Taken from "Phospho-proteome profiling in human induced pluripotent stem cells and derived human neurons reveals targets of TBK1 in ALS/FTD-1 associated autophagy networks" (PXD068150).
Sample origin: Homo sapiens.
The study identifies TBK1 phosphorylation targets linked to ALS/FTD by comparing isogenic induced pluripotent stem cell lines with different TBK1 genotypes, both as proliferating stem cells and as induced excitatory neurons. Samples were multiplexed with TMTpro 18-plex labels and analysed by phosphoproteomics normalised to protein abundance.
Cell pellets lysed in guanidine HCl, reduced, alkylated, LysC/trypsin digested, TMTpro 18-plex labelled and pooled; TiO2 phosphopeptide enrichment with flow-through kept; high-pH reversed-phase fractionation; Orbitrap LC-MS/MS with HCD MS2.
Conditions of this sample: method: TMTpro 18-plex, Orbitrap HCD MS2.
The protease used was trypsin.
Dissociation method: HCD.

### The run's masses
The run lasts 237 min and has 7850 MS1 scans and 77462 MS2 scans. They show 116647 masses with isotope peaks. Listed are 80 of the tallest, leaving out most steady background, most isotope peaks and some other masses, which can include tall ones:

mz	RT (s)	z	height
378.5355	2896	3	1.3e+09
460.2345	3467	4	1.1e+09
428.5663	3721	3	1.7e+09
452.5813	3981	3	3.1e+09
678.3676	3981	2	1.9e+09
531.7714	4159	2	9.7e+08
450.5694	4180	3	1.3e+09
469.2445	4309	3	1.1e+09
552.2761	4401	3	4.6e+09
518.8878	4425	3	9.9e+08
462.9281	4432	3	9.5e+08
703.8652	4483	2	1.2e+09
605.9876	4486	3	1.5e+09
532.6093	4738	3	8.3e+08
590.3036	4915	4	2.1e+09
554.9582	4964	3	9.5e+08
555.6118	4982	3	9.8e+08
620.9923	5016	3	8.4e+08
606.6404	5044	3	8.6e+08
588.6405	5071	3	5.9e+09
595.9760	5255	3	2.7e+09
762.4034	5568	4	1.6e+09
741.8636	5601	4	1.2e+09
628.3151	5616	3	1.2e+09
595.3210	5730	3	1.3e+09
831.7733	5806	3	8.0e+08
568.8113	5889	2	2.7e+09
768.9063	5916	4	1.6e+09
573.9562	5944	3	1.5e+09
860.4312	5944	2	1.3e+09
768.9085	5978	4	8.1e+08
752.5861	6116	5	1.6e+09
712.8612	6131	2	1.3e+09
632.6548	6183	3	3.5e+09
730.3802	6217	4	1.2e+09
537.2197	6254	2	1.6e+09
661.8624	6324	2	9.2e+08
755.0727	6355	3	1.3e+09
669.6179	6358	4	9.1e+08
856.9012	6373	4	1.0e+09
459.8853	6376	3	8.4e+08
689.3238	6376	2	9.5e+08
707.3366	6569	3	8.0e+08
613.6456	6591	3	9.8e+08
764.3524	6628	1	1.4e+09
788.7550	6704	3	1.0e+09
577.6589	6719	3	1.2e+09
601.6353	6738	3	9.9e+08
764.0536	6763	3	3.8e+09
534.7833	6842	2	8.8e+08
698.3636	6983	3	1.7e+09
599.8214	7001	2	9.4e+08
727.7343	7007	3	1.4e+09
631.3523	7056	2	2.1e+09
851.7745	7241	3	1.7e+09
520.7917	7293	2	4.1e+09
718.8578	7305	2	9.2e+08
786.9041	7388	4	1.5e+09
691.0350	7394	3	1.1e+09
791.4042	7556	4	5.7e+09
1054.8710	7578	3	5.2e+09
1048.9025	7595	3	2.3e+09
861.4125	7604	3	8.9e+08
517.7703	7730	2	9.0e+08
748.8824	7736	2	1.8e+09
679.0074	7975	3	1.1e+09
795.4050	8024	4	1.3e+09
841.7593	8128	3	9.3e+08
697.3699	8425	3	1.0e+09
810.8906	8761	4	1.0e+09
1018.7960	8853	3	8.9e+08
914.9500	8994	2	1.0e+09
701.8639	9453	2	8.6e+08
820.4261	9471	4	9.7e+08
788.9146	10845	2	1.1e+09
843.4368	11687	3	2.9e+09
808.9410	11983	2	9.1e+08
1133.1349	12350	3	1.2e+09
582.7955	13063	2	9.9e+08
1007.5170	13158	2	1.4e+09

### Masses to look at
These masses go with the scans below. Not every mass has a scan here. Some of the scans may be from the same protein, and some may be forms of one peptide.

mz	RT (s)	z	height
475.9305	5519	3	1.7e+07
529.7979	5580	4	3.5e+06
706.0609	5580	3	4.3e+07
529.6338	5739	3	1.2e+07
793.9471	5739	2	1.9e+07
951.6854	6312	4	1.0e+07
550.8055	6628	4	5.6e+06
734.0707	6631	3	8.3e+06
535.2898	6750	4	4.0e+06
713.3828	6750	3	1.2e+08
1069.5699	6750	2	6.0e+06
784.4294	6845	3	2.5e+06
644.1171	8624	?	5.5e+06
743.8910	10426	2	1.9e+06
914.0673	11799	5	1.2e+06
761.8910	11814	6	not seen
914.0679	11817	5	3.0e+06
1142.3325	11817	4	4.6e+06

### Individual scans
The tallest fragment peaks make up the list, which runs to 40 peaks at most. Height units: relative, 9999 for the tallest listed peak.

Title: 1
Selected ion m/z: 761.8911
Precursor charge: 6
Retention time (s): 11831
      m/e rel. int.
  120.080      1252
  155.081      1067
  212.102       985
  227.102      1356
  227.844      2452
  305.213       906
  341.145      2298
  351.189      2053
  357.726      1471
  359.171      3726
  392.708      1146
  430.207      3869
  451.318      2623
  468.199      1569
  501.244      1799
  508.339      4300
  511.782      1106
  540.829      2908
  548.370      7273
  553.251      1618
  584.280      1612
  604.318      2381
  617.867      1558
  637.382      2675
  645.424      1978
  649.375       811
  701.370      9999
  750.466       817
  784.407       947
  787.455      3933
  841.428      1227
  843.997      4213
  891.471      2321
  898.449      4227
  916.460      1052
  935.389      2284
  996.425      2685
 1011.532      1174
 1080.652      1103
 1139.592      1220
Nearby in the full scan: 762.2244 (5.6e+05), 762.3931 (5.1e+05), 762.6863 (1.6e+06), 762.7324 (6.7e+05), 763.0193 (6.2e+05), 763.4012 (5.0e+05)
Sequences that fit:
- (tmtpro)-EDK(tmtpro)VPGPLEIPS(ph)GM(ox)EDAGPGADIIGVNGQGPNLEGK(tmtpro) (low, 60%)
Protein: Nestin (NES, P48681), if the peptide is right
Interpreted peaks:
ion	m/z
internal GPG	212.10
tag ion	305.21
internal DAGP	341.15
y1	451.32
y2	508.34
b4++	540.83
b6++	617.87
y3	637.38
y4	750.47
b9++	787.46
b10++	844.00
b4	1080.65

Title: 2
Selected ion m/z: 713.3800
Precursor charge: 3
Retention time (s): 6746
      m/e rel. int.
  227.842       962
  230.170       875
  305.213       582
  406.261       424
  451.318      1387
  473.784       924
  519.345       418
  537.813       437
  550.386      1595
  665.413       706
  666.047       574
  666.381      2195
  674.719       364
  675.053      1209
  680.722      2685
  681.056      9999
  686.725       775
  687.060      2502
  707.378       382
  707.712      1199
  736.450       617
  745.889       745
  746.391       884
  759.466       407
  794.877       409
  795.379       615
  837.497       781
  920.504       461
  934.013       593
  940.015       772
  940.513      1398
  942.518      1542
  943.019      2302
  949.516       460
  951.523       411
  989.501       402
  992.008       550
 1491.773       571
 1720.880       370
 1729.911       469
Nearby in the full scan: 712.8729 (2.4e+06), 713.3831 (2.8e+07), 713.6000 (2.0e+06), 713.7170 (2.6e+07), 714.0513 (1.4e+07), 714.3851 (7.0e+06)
Sequences that fit:
- (tmtpro)-TLTRTS(ph)QETADVK(tmtpro) (moderate, 70%)
- (tmtpro)-TLTRT(ph)SQETADVK(tmtpro) (very low, 25%)
- (tmtpro)-TLT(ph)RTSQETADVK(tmtpro) (very low, 5%)
The doubt is over which residue is modified.
Protein: Nuclear pore complex protein Nup93 (NUP93, Q8N1F7)
Interpreted peaks (best match):
ion	m/z
tag ion	305.21
b1	406.26
y1	451.32
b6-H3PO4++	473.78
b2	519.35
b7-H3PO4++	537.81
y2	550.39
y3	665.41
parent-H3PO4+++	680.72
parent-H2O+++	707.38
parent-NH3+++	707.71
y4	736.45
b11-H3PO4++	745.89
b11-H3PO4++ 13C	746.39
b4-NH3	759.47
b11++	794.88
b11++ 13C	795.38
y5	837.50
y6-NH3	949.52

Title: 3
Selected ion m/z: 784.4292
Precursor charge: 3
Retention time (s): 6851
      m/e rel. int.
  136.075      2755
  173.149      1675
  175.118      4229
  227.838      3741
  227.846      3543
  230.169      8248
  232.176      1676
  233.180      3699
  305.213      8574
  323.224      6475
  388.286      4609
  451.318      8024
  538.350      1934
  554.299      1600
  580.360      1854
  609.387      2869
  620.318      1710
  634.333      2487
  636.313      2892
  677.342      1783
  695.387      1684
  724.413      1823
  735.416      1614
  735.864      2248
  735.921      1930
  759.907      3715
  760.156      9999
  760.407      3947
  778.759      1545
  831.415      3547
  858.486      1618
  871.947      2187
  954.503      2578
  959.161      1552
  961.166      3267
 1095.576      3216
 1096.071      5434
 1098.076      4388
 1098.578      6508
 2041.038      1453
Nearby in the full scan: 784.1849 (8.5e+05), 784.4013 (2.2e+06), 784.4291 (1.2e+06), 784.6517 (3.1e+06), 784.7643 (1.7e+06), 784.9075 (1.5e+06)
Sequences that fit:
- (tmtpro)-SEDK(tmtpro)ESLTEDASK(tmtpro) (very high, 99%)
Protein: Fanconi anemia group D2 protein (FANCD2, Q9BXW9)
Interpreted peaks:
ion	m/z
tag ion	305.21
y1	451.32
y2	538.35
y3	609.39
b6-NH3++	634.33
b3	636.31
y4	724.41
parent-NH3+++	778.76
y10++	858.49
b10++	871.95
y6	954.50

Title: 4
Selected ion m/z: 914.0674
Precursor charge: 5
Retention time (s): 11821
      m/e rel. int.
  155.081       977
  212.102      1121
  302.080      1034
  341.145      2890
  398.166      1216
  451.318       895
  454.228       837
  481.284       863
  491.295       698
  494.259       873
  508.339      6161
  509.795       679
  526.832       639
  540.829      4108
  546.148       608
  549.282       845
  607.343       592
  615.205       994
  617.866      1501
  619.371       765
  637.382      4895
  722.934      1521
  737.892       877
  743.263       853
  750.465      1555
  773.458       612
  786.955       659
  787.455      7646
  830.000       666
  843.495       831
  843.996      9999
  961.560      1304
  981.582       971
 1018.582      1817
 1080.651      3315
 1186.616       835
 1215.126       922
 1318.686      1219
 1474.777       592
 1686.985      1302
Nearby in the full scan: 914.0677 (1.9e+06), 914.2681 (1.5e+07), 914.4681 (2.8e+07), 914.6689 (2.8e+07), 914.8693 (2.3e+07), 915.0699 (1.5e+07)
Sequences that fit:
- (tmtpro)-EDK(tmtpro)VPGPLEIPS(ph)GM(ox)EDAGPGADIIGVNGQGPNLEGK(tmtpro) (high, 90%)
Protein: Nestin (NES, P48681)
Interpreted peaks:
ion	m/z
internal PG	155.08
internal PN	212.10
internal DAGP	341.15
y1	451.32
internal PNLE	454.23
y6++	481.28
b3++	491.30
internal PGPLE	494.26
y2	508.34
y7++	509.80
b4++	540.83
b2	549.28
internal PGPLEI	607.34
b6++	617.87
y3-H2O	619.37
y3	637.38
b8++	722.93
y4	750.47
b9++	787.46
b10++	844.00
y6	961.56
b3	981.58
y7	1018.58
b4	1080.65
b18-H3PO4++	1215.13
b10	1686.99

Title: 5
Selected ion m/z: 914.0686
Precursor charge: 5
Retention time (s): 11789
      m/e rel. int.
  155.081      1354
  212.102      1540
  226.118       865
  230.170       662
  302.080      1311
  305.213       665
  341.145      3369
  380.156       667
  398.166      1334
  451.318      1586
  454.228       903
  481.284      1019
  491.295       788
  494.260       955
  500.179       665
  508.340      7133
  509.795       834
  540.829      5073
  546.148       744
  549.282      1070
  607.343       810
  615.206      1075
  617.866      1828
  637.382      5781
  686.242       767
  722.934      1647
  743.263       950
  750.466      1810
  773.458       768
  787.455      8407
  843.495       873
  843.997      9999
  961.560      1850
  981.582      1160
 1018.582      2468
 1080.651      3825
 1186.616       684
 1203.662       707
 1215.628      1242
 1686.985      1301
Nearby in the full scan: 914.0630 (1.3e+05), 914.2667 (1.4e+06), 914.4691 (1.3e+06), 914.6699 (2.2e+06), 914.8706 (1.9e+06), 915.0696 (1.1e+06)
Same precursor as scan 4. Shared peaks include scan 4's y1, y2, y3, y4, y6, y6++, y7 and y7++.
Sequences that fit:
- (tmtpro)-EDK(tmtpro)VPGPLEIPS(ph)GM(ox)EDAGPGADIIGVNGQGPNLEGK(tmtpro) (high, 90%)
Protein: Nestin (NES, P48681)
Interpreted peaks:
ion	m/z
internal PG	155.08
internal PN	212.10
internal AGP	226.12
tag ion	305.21
internal DAGP	341.15
y1	451.32
internal PNLE	454.23
y6++	481.28
b3++	491.30
internal PGPLE	494.26
y2	508.34
y7++	509.80
b4++	540.83
b2	549.28
internal PGPLEI	607.34
b6++	617.87
y3	637.38
b8++	722.93
y4	750.47
b9++	787.46
b10++	844.00
y6	961.56
b3	981.58
y7	1018.58
b4	1080.65
y9	1203.66
b10	1686.99

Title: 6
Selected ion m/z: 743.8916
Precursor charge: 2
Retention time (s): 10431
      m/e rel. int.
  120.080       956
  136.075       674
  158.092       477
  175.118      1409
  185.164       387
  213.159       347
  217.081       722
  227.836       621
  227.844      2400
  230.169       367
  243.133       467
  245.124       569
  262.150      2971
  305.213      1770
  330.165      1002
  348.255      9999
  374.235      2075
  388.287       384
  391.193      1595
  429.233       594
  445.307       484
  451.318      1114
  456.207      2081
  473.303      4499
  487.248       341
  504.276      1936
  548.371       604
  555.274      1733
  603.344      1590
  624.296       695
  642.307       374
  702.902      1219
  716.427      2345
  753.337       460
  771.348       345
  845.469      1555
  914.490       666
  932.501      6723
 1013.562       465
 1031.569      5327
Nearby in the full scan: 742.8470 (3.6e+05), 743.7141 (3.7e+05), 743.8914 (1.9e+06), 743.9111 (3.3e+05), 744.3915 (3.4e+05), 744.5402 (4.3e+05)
Sequences that fit:
- (tmtpro)-C(triox)VSELVIESR (high, 90%)
Protein: Nuclear pore complex protein Nup93 (NUP93, Q8N1F7)
Interpreted peaks:
ion	m/z
y1-NH3	158.09
y1	175.12
internal LV-CO	185.16
internal LV	213.16
internal SE	217.08
internal EL	243.13
y2-NH3	245.12
y2	262.15
tag ion	305.21
internal SEL	330.17
y3	391.19
internal VSEL	429.23
b1	456.21
y4-NH3	487.25
y4	504.28
b2	555.27
y5	603.34
b3-H2O	624.30
b3	642.31
y6	716.43
b4-H2O	753.34
b4	771.35
y7	845.47
y8-H2O	914.49
y8	932.50
y9-H2O	1013.56
y9	1031.57

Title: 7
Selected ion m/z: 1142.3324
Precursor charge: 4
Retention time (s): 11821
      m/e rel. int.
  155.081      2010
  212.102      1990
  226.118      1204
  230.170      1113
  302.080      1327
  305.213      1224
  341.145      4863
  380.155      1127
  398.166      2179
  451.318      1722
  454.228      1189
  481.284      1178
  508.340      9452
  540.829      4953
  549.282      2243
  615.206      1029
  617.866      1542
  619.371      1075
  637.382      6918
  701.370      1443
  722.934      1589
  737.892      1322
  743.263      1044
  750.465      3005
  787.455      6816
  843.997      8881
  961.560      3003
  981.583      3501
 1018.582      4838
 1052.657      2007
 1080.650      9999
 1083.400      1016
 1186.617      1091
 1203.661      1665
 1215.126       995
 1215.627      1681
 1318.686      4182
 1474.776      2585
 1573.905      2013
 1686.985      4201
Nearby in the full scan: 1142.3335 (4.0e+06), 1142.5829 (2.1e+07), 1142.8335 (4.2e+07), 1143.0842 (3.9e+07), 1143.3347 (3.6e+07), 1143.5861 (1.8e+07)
Same neutral mass as scan 4, in a different charge state and at about the same time. Shared peaks include scan 4's b10++, y1, y2, y3, y4, y6, y6++ and y7.
Sequences that fit:
- (tmtpro)-EDK(tmtpro)VPGPLEIPS(ph)GM(ox)EDAGPGADIIGVNGQGPNLEGK(tmtpro) (high, 90%)
Protein: Nestin (NES, P48681)
Interpreted peaks:
ion	m/z
internal PG	155.08
internal PN	212.10
internal AGP	226.12
tag ion	305.21
internal DAGP	341.15
y1	451.32
internal PNLE	454.23
y6++	481.28
y2	508.34
b4++	540.83
b2	549.28
b6++	617.87
y3-H2O	619.37
y3	637.38
b8++	722.93
y4	750.47
b9++	787.46
b10++	844.00
y6	961.56
b3	981.58
y7	1018.58
a4	1052.66
b4	1080.65
y9	1203.66
b18-H3PO4++	1215.13
b18-H3PO4++ 13C	1215.63
b9	1573.91
b10	1686.99

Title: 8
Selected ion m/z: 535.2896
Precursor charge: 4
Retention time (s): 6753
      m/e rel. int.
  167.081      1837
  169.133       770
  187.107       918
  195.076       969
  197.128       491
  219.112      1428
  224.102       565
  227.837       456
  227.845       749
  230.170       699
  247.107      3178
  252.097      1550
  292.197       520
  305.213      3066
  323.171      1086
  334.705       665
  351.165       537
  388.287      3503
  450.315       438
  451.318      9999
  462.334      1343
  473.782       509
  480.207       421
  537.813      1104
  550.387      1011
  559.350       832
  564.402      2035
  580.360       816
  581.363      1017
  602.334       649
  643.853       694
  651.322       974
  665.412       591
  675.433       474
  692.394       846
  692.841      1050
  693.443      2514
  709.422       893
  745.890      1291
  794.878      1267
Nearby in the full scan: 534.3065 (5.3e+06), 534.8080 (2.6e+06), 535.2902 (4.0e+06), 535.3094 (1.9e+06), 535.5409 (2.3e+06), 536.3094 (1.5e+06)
Sequences that fit:
- (tmtpro)-TLTRTS(ph)QETADVK(tmtpro) (low, 40%)
- (tmtpro)-T(ph)LTRTSQETADVK(tmtpro) (very low, 20%)
- (tmtpro)-TLT(ph)RTSQETADVK(tmtpro) (very low, 20%)
- (tmtpro)-TLTRT(ph)SQETADVK(tmtpro) (very low, 15%)
The doubt is over which residue is modified.
Protein: Nuclear pore complex protein Nup93 (NUP93, Q8N1F7)
Interpreted peaks (best match):
ion	m/z
tag ion	305.21
y1	451.32
b6-H3PO4++	473.78
b7-H3PO4++	537.81
y2	550.39
b8-H3PO4++	602.33
b8++	651.32
y3	665.41
b9-H2O++	692.84
b11-H3PO4++	745.89
b11++	794.88

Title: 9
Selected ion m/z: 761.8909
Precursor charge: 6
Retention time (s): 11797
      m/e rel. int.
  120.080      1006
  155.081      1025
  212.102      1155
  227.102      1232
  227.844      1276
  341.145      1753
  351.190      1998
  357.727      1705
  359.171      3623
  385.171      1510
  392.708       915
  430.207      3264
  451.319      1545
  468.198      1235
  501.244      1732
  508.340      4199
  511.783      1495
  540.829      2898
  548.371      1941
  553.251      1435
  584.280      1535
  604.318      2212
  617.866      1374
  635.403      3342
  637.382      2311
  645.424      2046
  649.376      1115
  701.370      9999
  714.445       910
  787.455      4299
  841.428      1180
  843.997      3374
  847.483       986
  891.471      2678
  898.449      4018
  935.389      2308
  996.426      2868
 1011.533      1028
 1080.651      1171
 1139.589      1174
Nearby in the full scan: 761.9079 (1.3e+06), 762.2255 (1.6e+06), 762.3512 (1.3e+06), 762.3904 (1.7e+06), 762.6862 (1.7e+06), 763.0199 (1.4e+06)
Same neutral mass as scan 4, at another charge and at about the same time. Shared peaks include scan 4's b4, b4++, b6++, b9++, b10++, y1, y2 and y3.
Sequences that fit:
- (tmtpro)-EDK(tmtpro)VPGPLEIPS(ph)GM(ox)EDAGPGADIIGVNGQGPNLEGK(tmtpro) (low, 60%)
Protein: Nestin (NES, P48681), if the peptide is right
Interpreted peaks:
ion	m/z
internal GPG	212.10
internal DAGP	341.15
y1	451.32
y2	508.34
b4++	540.83
b6++	617.87
y3	637.38
b9++	787.46
b10++	844.00
y5-NH3	847.48
b4	1080.65

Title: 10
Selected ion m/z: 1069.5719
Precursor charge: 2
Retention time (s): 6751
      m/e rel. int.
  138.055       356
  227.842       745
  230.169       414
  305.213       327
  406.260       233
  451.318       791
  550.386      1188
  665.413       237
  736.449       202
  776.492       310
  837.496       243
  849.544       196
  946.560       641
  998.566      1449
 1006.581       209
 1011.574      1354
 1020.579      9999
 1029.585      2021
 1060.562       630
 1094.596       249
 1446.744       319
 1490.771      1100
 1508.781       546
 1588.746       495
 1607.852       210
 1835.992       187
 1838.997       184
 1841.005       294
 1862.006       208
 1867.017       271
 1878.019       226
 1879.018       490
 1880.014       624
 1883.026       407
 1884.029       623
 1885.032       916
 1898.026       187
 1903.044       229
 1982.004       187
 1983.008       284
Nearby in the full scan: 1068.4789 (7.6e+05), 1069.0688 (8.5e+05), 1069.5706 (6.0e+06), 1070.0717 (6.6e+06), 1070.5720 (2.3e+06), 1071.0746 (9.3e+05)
Sequences that fit:
- (tmtpro)-TLTRTS(ph)QETADVK(tmtpro) (moderate, 75%)
- (tmtpro)-TLTRT(ph)SQETADVK(tmtpro) (very low, 25%)
The doubt is over which residue is modified.
Protein: Nuclear pore complex protein Nup93 (NUP93, Q8N1F7)
Interpreted peaks (best match):
ion	m/z
tag ion	305.21
b1	406.26
y1	451.32
y2	550.39
y3	665.41
y4	736.45
b4	776.49
y5	837.50
b6-H3PO4	946.56
parent-H3PO4++	1020.58
parent-H2O++	1060.56
y7	1094.60
b11-H3PO4	1490.77
b11	1588.75

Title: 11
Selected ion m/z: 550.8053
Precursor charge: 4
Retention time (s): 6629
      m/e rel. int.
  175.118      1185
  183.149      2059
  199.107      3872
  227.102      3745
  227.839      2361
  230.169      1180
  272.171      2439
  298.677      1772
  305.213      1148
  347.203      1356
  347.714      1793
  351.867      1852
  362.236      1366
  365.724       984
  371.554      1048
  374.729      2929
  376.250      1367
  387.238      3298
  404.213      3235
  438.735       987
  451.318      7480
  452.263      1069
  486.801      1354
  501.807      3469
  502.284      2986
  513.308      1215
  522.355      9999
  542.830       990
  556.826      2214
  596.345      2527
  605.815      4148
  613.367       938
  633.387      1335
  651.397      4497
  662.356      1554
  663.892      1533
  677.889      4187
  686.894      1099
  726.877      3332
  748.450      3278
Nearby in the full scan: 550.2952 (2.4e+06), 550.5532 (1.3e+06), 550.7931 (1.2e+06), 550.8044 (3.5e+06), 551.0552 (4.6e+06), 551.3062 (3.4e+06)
Sequences that fit:
- (tmtpro)-RSRS(ph)PLELEPEAK(tmtpro) (high, 85%)
- (tmtpro)-RS(ph)RSPLELEPEAK(tmtpro) (very low, 10%)
The doubt is over which residue is modified.
Protein: DNA damage-binding protein 2 (DDB2, Q92466)
Interpreted peaks (best match):
ion	m/z
internal EP-CO	199.11
internal EP	227.10
tag ion	305.21
y4-H2O++	365.72
y4++	374.73
b4-H3PO4++	387.24
b7+++	404.21
y1	451.32
y2	522.36
b7-H3PO4++	556.83
b7++	605.82
b8-H3PO4++	613.37
y3-H2O	633.39
y3	651.40
b8++	662.36
b9-H3PO4++	677.89
b9++	726.88
y4	748.45

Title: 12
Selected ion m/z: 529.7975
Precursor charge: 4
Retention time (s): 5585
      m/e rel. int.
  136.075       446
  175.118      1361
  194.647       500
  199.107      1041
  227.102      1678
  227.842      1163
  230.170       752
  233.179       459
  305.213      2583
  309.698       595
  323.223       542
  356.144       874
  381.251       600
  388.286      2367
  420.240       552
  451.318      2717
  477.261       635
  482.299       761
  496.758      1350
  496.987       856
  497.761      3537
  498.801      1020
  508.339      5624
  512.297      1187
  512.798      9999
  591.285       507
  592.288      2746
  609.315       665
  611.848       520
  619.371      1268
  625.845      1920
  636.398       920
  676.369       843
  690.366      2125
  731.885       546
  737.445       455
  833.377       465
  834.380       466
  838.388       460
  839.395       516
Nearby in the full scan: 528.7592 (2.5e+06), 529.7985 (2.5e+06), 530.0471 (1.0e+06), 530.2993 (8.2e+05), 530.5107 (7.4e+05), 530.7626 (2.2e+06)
Sequences that fit:
- (tmtpro)-DGDK(tmtpro)PEETQGK(tmtpro) (very high, 99%)
Protein: Neutral alpha-glucosidase AB (GANAB, Q14697)
Interpreted peaks:
ion	m/z
internal PE-CO	199.11
internal PE	227.10
tag ion	305.21
internal PEE	356.14
b1	420.24
y1	451.32
b2	477.26
y2	508.34
b4++	512.80
b3	592.29
y3-NH3	619.37
b6++	625.85
y3	636.40
b7++	690.37
b8-H2O++	731.89
y4	737.45

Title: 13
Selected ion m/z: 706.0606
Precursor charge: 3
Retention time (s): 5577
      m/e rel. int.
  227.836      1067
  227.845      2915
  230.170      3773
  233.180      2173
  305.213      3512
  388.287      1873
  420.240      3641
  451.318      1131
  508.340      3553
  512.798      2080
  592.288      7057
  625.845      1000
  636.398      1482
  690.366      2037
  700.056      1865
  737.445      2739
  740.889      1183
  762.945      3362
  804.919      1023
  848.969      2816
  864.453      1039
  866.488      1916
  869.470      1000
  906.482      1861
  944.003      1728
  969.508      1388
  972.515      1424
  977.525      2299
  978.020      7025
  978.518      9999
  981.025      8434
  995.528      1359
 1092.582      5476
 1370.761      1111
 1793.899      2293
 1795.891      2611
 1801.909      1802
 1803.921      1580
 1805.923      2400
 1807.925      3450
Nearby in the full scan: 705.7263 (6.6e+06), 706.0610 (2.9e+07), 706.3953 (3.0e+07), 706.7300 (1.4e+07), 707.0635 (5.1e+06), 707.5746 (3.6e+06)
Same neutral mass as scan 12, in a different charge state and at about the same time. Recurring here: that scan's b3, b4++, b6++, b7++, y1, y2, y3 and y4.
Sequences that fit:
- (tmtpro)-DGDK(tmtpro)PEETQGK(tmtpro) (very high, 99%)
Protein: Neutral alpha-glucosidase AB (GANAB, Q14697)
Interpreted peaks:
ion	m/z
tag ion	305.21
b1	420.24
y1	451.32
y2	508.34
b4++	512.80
b3	592.29
b6++	625.85
y3	636.40
b7++	690.37
parent-H2O+++	700.06
y4	737.45
b8++	740.89
y8++	762.95
b9++	804.92
y10++	848.97
y5	866.49
y6-H2O	977.53
y6	995.53
y7	1092.58

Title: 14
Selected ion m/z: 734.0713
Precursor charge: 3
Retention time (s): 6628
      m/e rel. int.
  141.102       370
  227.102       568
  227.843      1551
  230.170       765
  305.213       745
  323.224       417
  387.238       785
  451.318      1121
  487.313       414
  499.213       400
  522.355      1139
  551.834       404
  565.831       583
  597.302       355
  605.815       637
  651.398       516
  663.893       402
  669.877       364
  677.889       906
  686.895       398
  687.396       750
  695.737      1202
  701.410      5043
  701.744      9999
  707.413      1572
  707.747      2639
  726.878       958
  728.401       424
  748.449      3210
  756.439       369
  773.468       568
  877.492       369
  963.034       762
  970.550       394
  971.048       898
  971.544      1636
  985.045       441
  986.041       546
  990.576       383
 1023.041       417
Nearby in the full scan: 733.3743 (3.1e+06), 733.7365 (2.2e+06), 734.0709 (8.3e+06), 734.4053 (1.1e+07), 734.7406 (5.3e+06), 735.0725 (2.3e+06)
Same neutral mass as scan 11, at another charge and at about the same time. The peaks in common include that scan's b7++, b9++, y1, y2, y3 and y4.
Sequences that fit:
- (tmtpro)-RSRS(ph)PLELEPEAK(tmtpro) (high, 90%)
- (tmtpro)-RS(ph)RSPLELEPEAK(tmtpro) (very low, 10%)
The doubt is over which residue is modified.
Protein: DNA damage-binding protein 2 (DDB2, Q92466)
Interpreted peaks (best match):
ion	m/z
tag ion	305.21
b4-H3PO4++	387.24
y1	451.32
y2	522.36
b7-NH3++	597.30
b7++	605.82
y3	651.40
b9-H3PO4++	677.89
parent-H3PO4+++	701.41
parent-H3PO4+++ 13C	701.74
b9++	726.88
y4	748.45
b4-H3PO4	773.47
y5	877.49
y6	990.58

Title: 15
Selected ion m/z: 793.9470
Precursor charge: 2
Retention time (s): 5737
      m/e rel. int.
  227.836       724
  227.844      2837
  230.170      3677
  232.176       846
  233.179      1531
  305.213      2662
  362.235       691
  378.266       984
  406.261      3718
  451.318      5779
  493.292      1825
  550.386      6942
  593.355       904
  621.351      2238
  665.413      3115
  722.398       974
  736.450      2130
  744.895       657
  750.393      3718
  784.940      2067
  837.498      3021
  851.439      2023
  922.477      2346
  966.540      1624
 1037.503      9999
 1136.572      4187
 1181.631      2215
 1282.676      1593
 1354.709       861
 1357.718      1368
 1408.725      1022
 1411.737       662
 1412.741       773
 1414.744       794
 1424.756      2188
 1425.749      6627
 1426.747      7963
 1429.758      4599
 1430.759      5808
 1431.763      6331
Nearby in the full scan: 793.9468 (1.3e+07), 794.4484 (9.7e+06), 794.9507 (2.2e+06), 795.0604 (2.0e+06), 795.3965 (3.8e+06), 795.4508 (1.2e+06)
Sequences that fit:
- (tmtpro)-TSQETADVK(tmtpro) (very high, 99%)
Protein: Nuclear pore complex protein Nup93 (NUP93, Q8N1F7)
Interpreted peaks:
ion	m/z
tag ion	305.21
a1	378.27
b1	406.26
y1	451.32
b2	493.29
y2	550.39
a3	593.36
b3	621.35
y3	665.41
a4	722.40
y4	736.45
b4	750.39
parent-H2O++	784.94
y5	837.50
b5	851.44
b6	922.48
y6	966.54
b7	1037.50
b8	1136.57
y8	1181.63

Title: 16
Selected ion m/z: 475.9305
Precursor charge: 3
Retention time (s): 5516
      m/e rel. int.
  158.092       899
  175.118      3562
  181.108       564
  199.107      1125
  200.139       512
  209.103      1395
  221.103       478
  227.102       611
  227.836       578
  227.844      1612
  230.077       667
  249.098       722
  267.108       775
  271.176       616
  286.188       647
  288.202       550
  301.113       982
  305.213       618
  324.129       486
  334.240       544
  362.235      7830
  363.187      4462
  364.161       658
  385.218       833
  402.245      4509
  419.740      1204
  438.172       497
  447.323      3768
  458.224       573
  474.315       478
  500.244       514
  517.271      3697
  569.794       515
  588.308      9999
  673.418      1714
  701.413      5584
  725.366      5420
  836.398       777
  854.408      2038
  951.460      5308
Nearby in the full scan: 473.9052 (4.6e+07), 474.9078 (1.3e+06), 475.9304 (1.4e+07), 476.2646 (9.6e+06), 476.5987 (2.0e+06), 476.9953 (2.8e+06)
Sequences that fit:
- (tmtpro)-GIPEHADNLR (very high, 99%)
Protein: Neutral alpha-glucosidase AB (GANAB, Q14697)
Interpreted peaks:
ion	m/z
y1-NH3	158.09
y1	175.12
internal HA-CO	181.11
internal PE-CO	199.11
internal HA	209.10
internal PE	227.10
internal DN	230.08
internal EH-H2O	249.10
internal EH	267.11
y2-NH3	271.18
y2	288.20
internal ADN	301.11
tag ion	305.21
internal HAD	324.13
a1	334.24
b1	362.24
y6++	363.19
internal PEH	364.16
y3-NH3	385.22
y3	402.25
b5++	419.74
internal HADN	438.17
a2	447.32
y4-NH3	500.24
y4	517.27
b8++	569.79
y5	588.31
a4	673.42
b4	701.41
y6	725.37
y7-H2O	836.40
y7	854.41
y8	951.46

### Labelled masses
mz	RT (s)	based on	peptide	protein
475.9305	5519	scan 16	(tmtpro)-GIPEHADNLR	GANAB
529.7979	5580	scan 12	(tmtpro)-DGDK(tmtpro)PEETQGK(tmtpro)	GANAB
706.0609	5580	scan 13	(tmtpro)-DGDK(tmtpro)PEETQGK(tmtpro)	GANAB
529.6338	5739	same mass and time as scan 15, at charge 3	(tmtpro)-TSQETADVK(tmtpro)	NUP93
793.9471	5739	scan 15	(tmtpro)-TSQETADVK(tmtpro)	NUP93
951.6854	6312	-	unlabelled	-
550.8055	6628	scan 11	(tmtpro)-RSRS(ph)PLELEPEAK(tmtpro) (site uncertain)	DDB2
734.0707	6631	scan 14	(tmtpro)-RSRS(ph)PLELEPEAK(tmtpro) (site uncertain)	DDB2
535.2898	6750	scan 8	(tmtpro)-TLTRTS(ph)QETADVK(tmtpro) (site uncertain)	NUP93
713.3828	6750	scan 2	(tmtpro)-TLTRTS(ph)QETADVK(tmtpro) (site uncertain)	NUP93
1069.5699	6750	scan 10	(tmtpro)-TLTRTS(ph)QETADVK(tmtpro) (site uncertain)	NUP93
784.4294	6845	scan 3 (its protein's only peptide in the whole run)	(tmtpro)-SEDK(tmtpro)ESLTEDASK(tmtpro)	FANCD2 (rests on one peptide)
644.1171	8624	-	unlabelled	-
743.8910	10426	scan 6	(tmtpro)-C(triox)VSELVIESR	NUP93
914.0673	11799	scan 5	(tmtpro)-EDK(tmtpro)VPGPLEIPS(ph)GM(ox)EDAGPGADIIGVNGQGPNLEGK(tmtpro)	NES
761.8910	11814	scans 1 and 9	(tmtpro)-EDK(tmtpro)VPGPLEIPS(ph)GM(ox)EDAGPGADIIGVNGQGPNLEGK(tmtpro) (uncertain)	NES, if the peptide is right
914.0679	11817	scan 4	(tmtpro)-EDK(tmtpro)VPGPLEIPS(ph)GM(ox)EDAGPGADIIGVNGQGPNLEGK(tmtpro)	NES
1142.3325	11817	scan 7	(tmtpro)-EDK(tmtpro)VPGPLEIPS(ph)GM(ox)EDAGPGADIIGVNGQGPNLEGK(tmtpro)	NES

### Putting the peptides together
- Scans 2, 6, 8, 10 and 15: 3 peptides of Nuclear pore complex protein Nup93 (NUP93, Q8N1F7). These scans cover residues 47-59 and 569-578 of its 819 residues.
- Scans 12, 13 and 16: 2 peptides of Neutral alpha-glucosidase AB (GANAB, Q14697). These scans cover residues 207-217 and 258-267 of its 944 residues.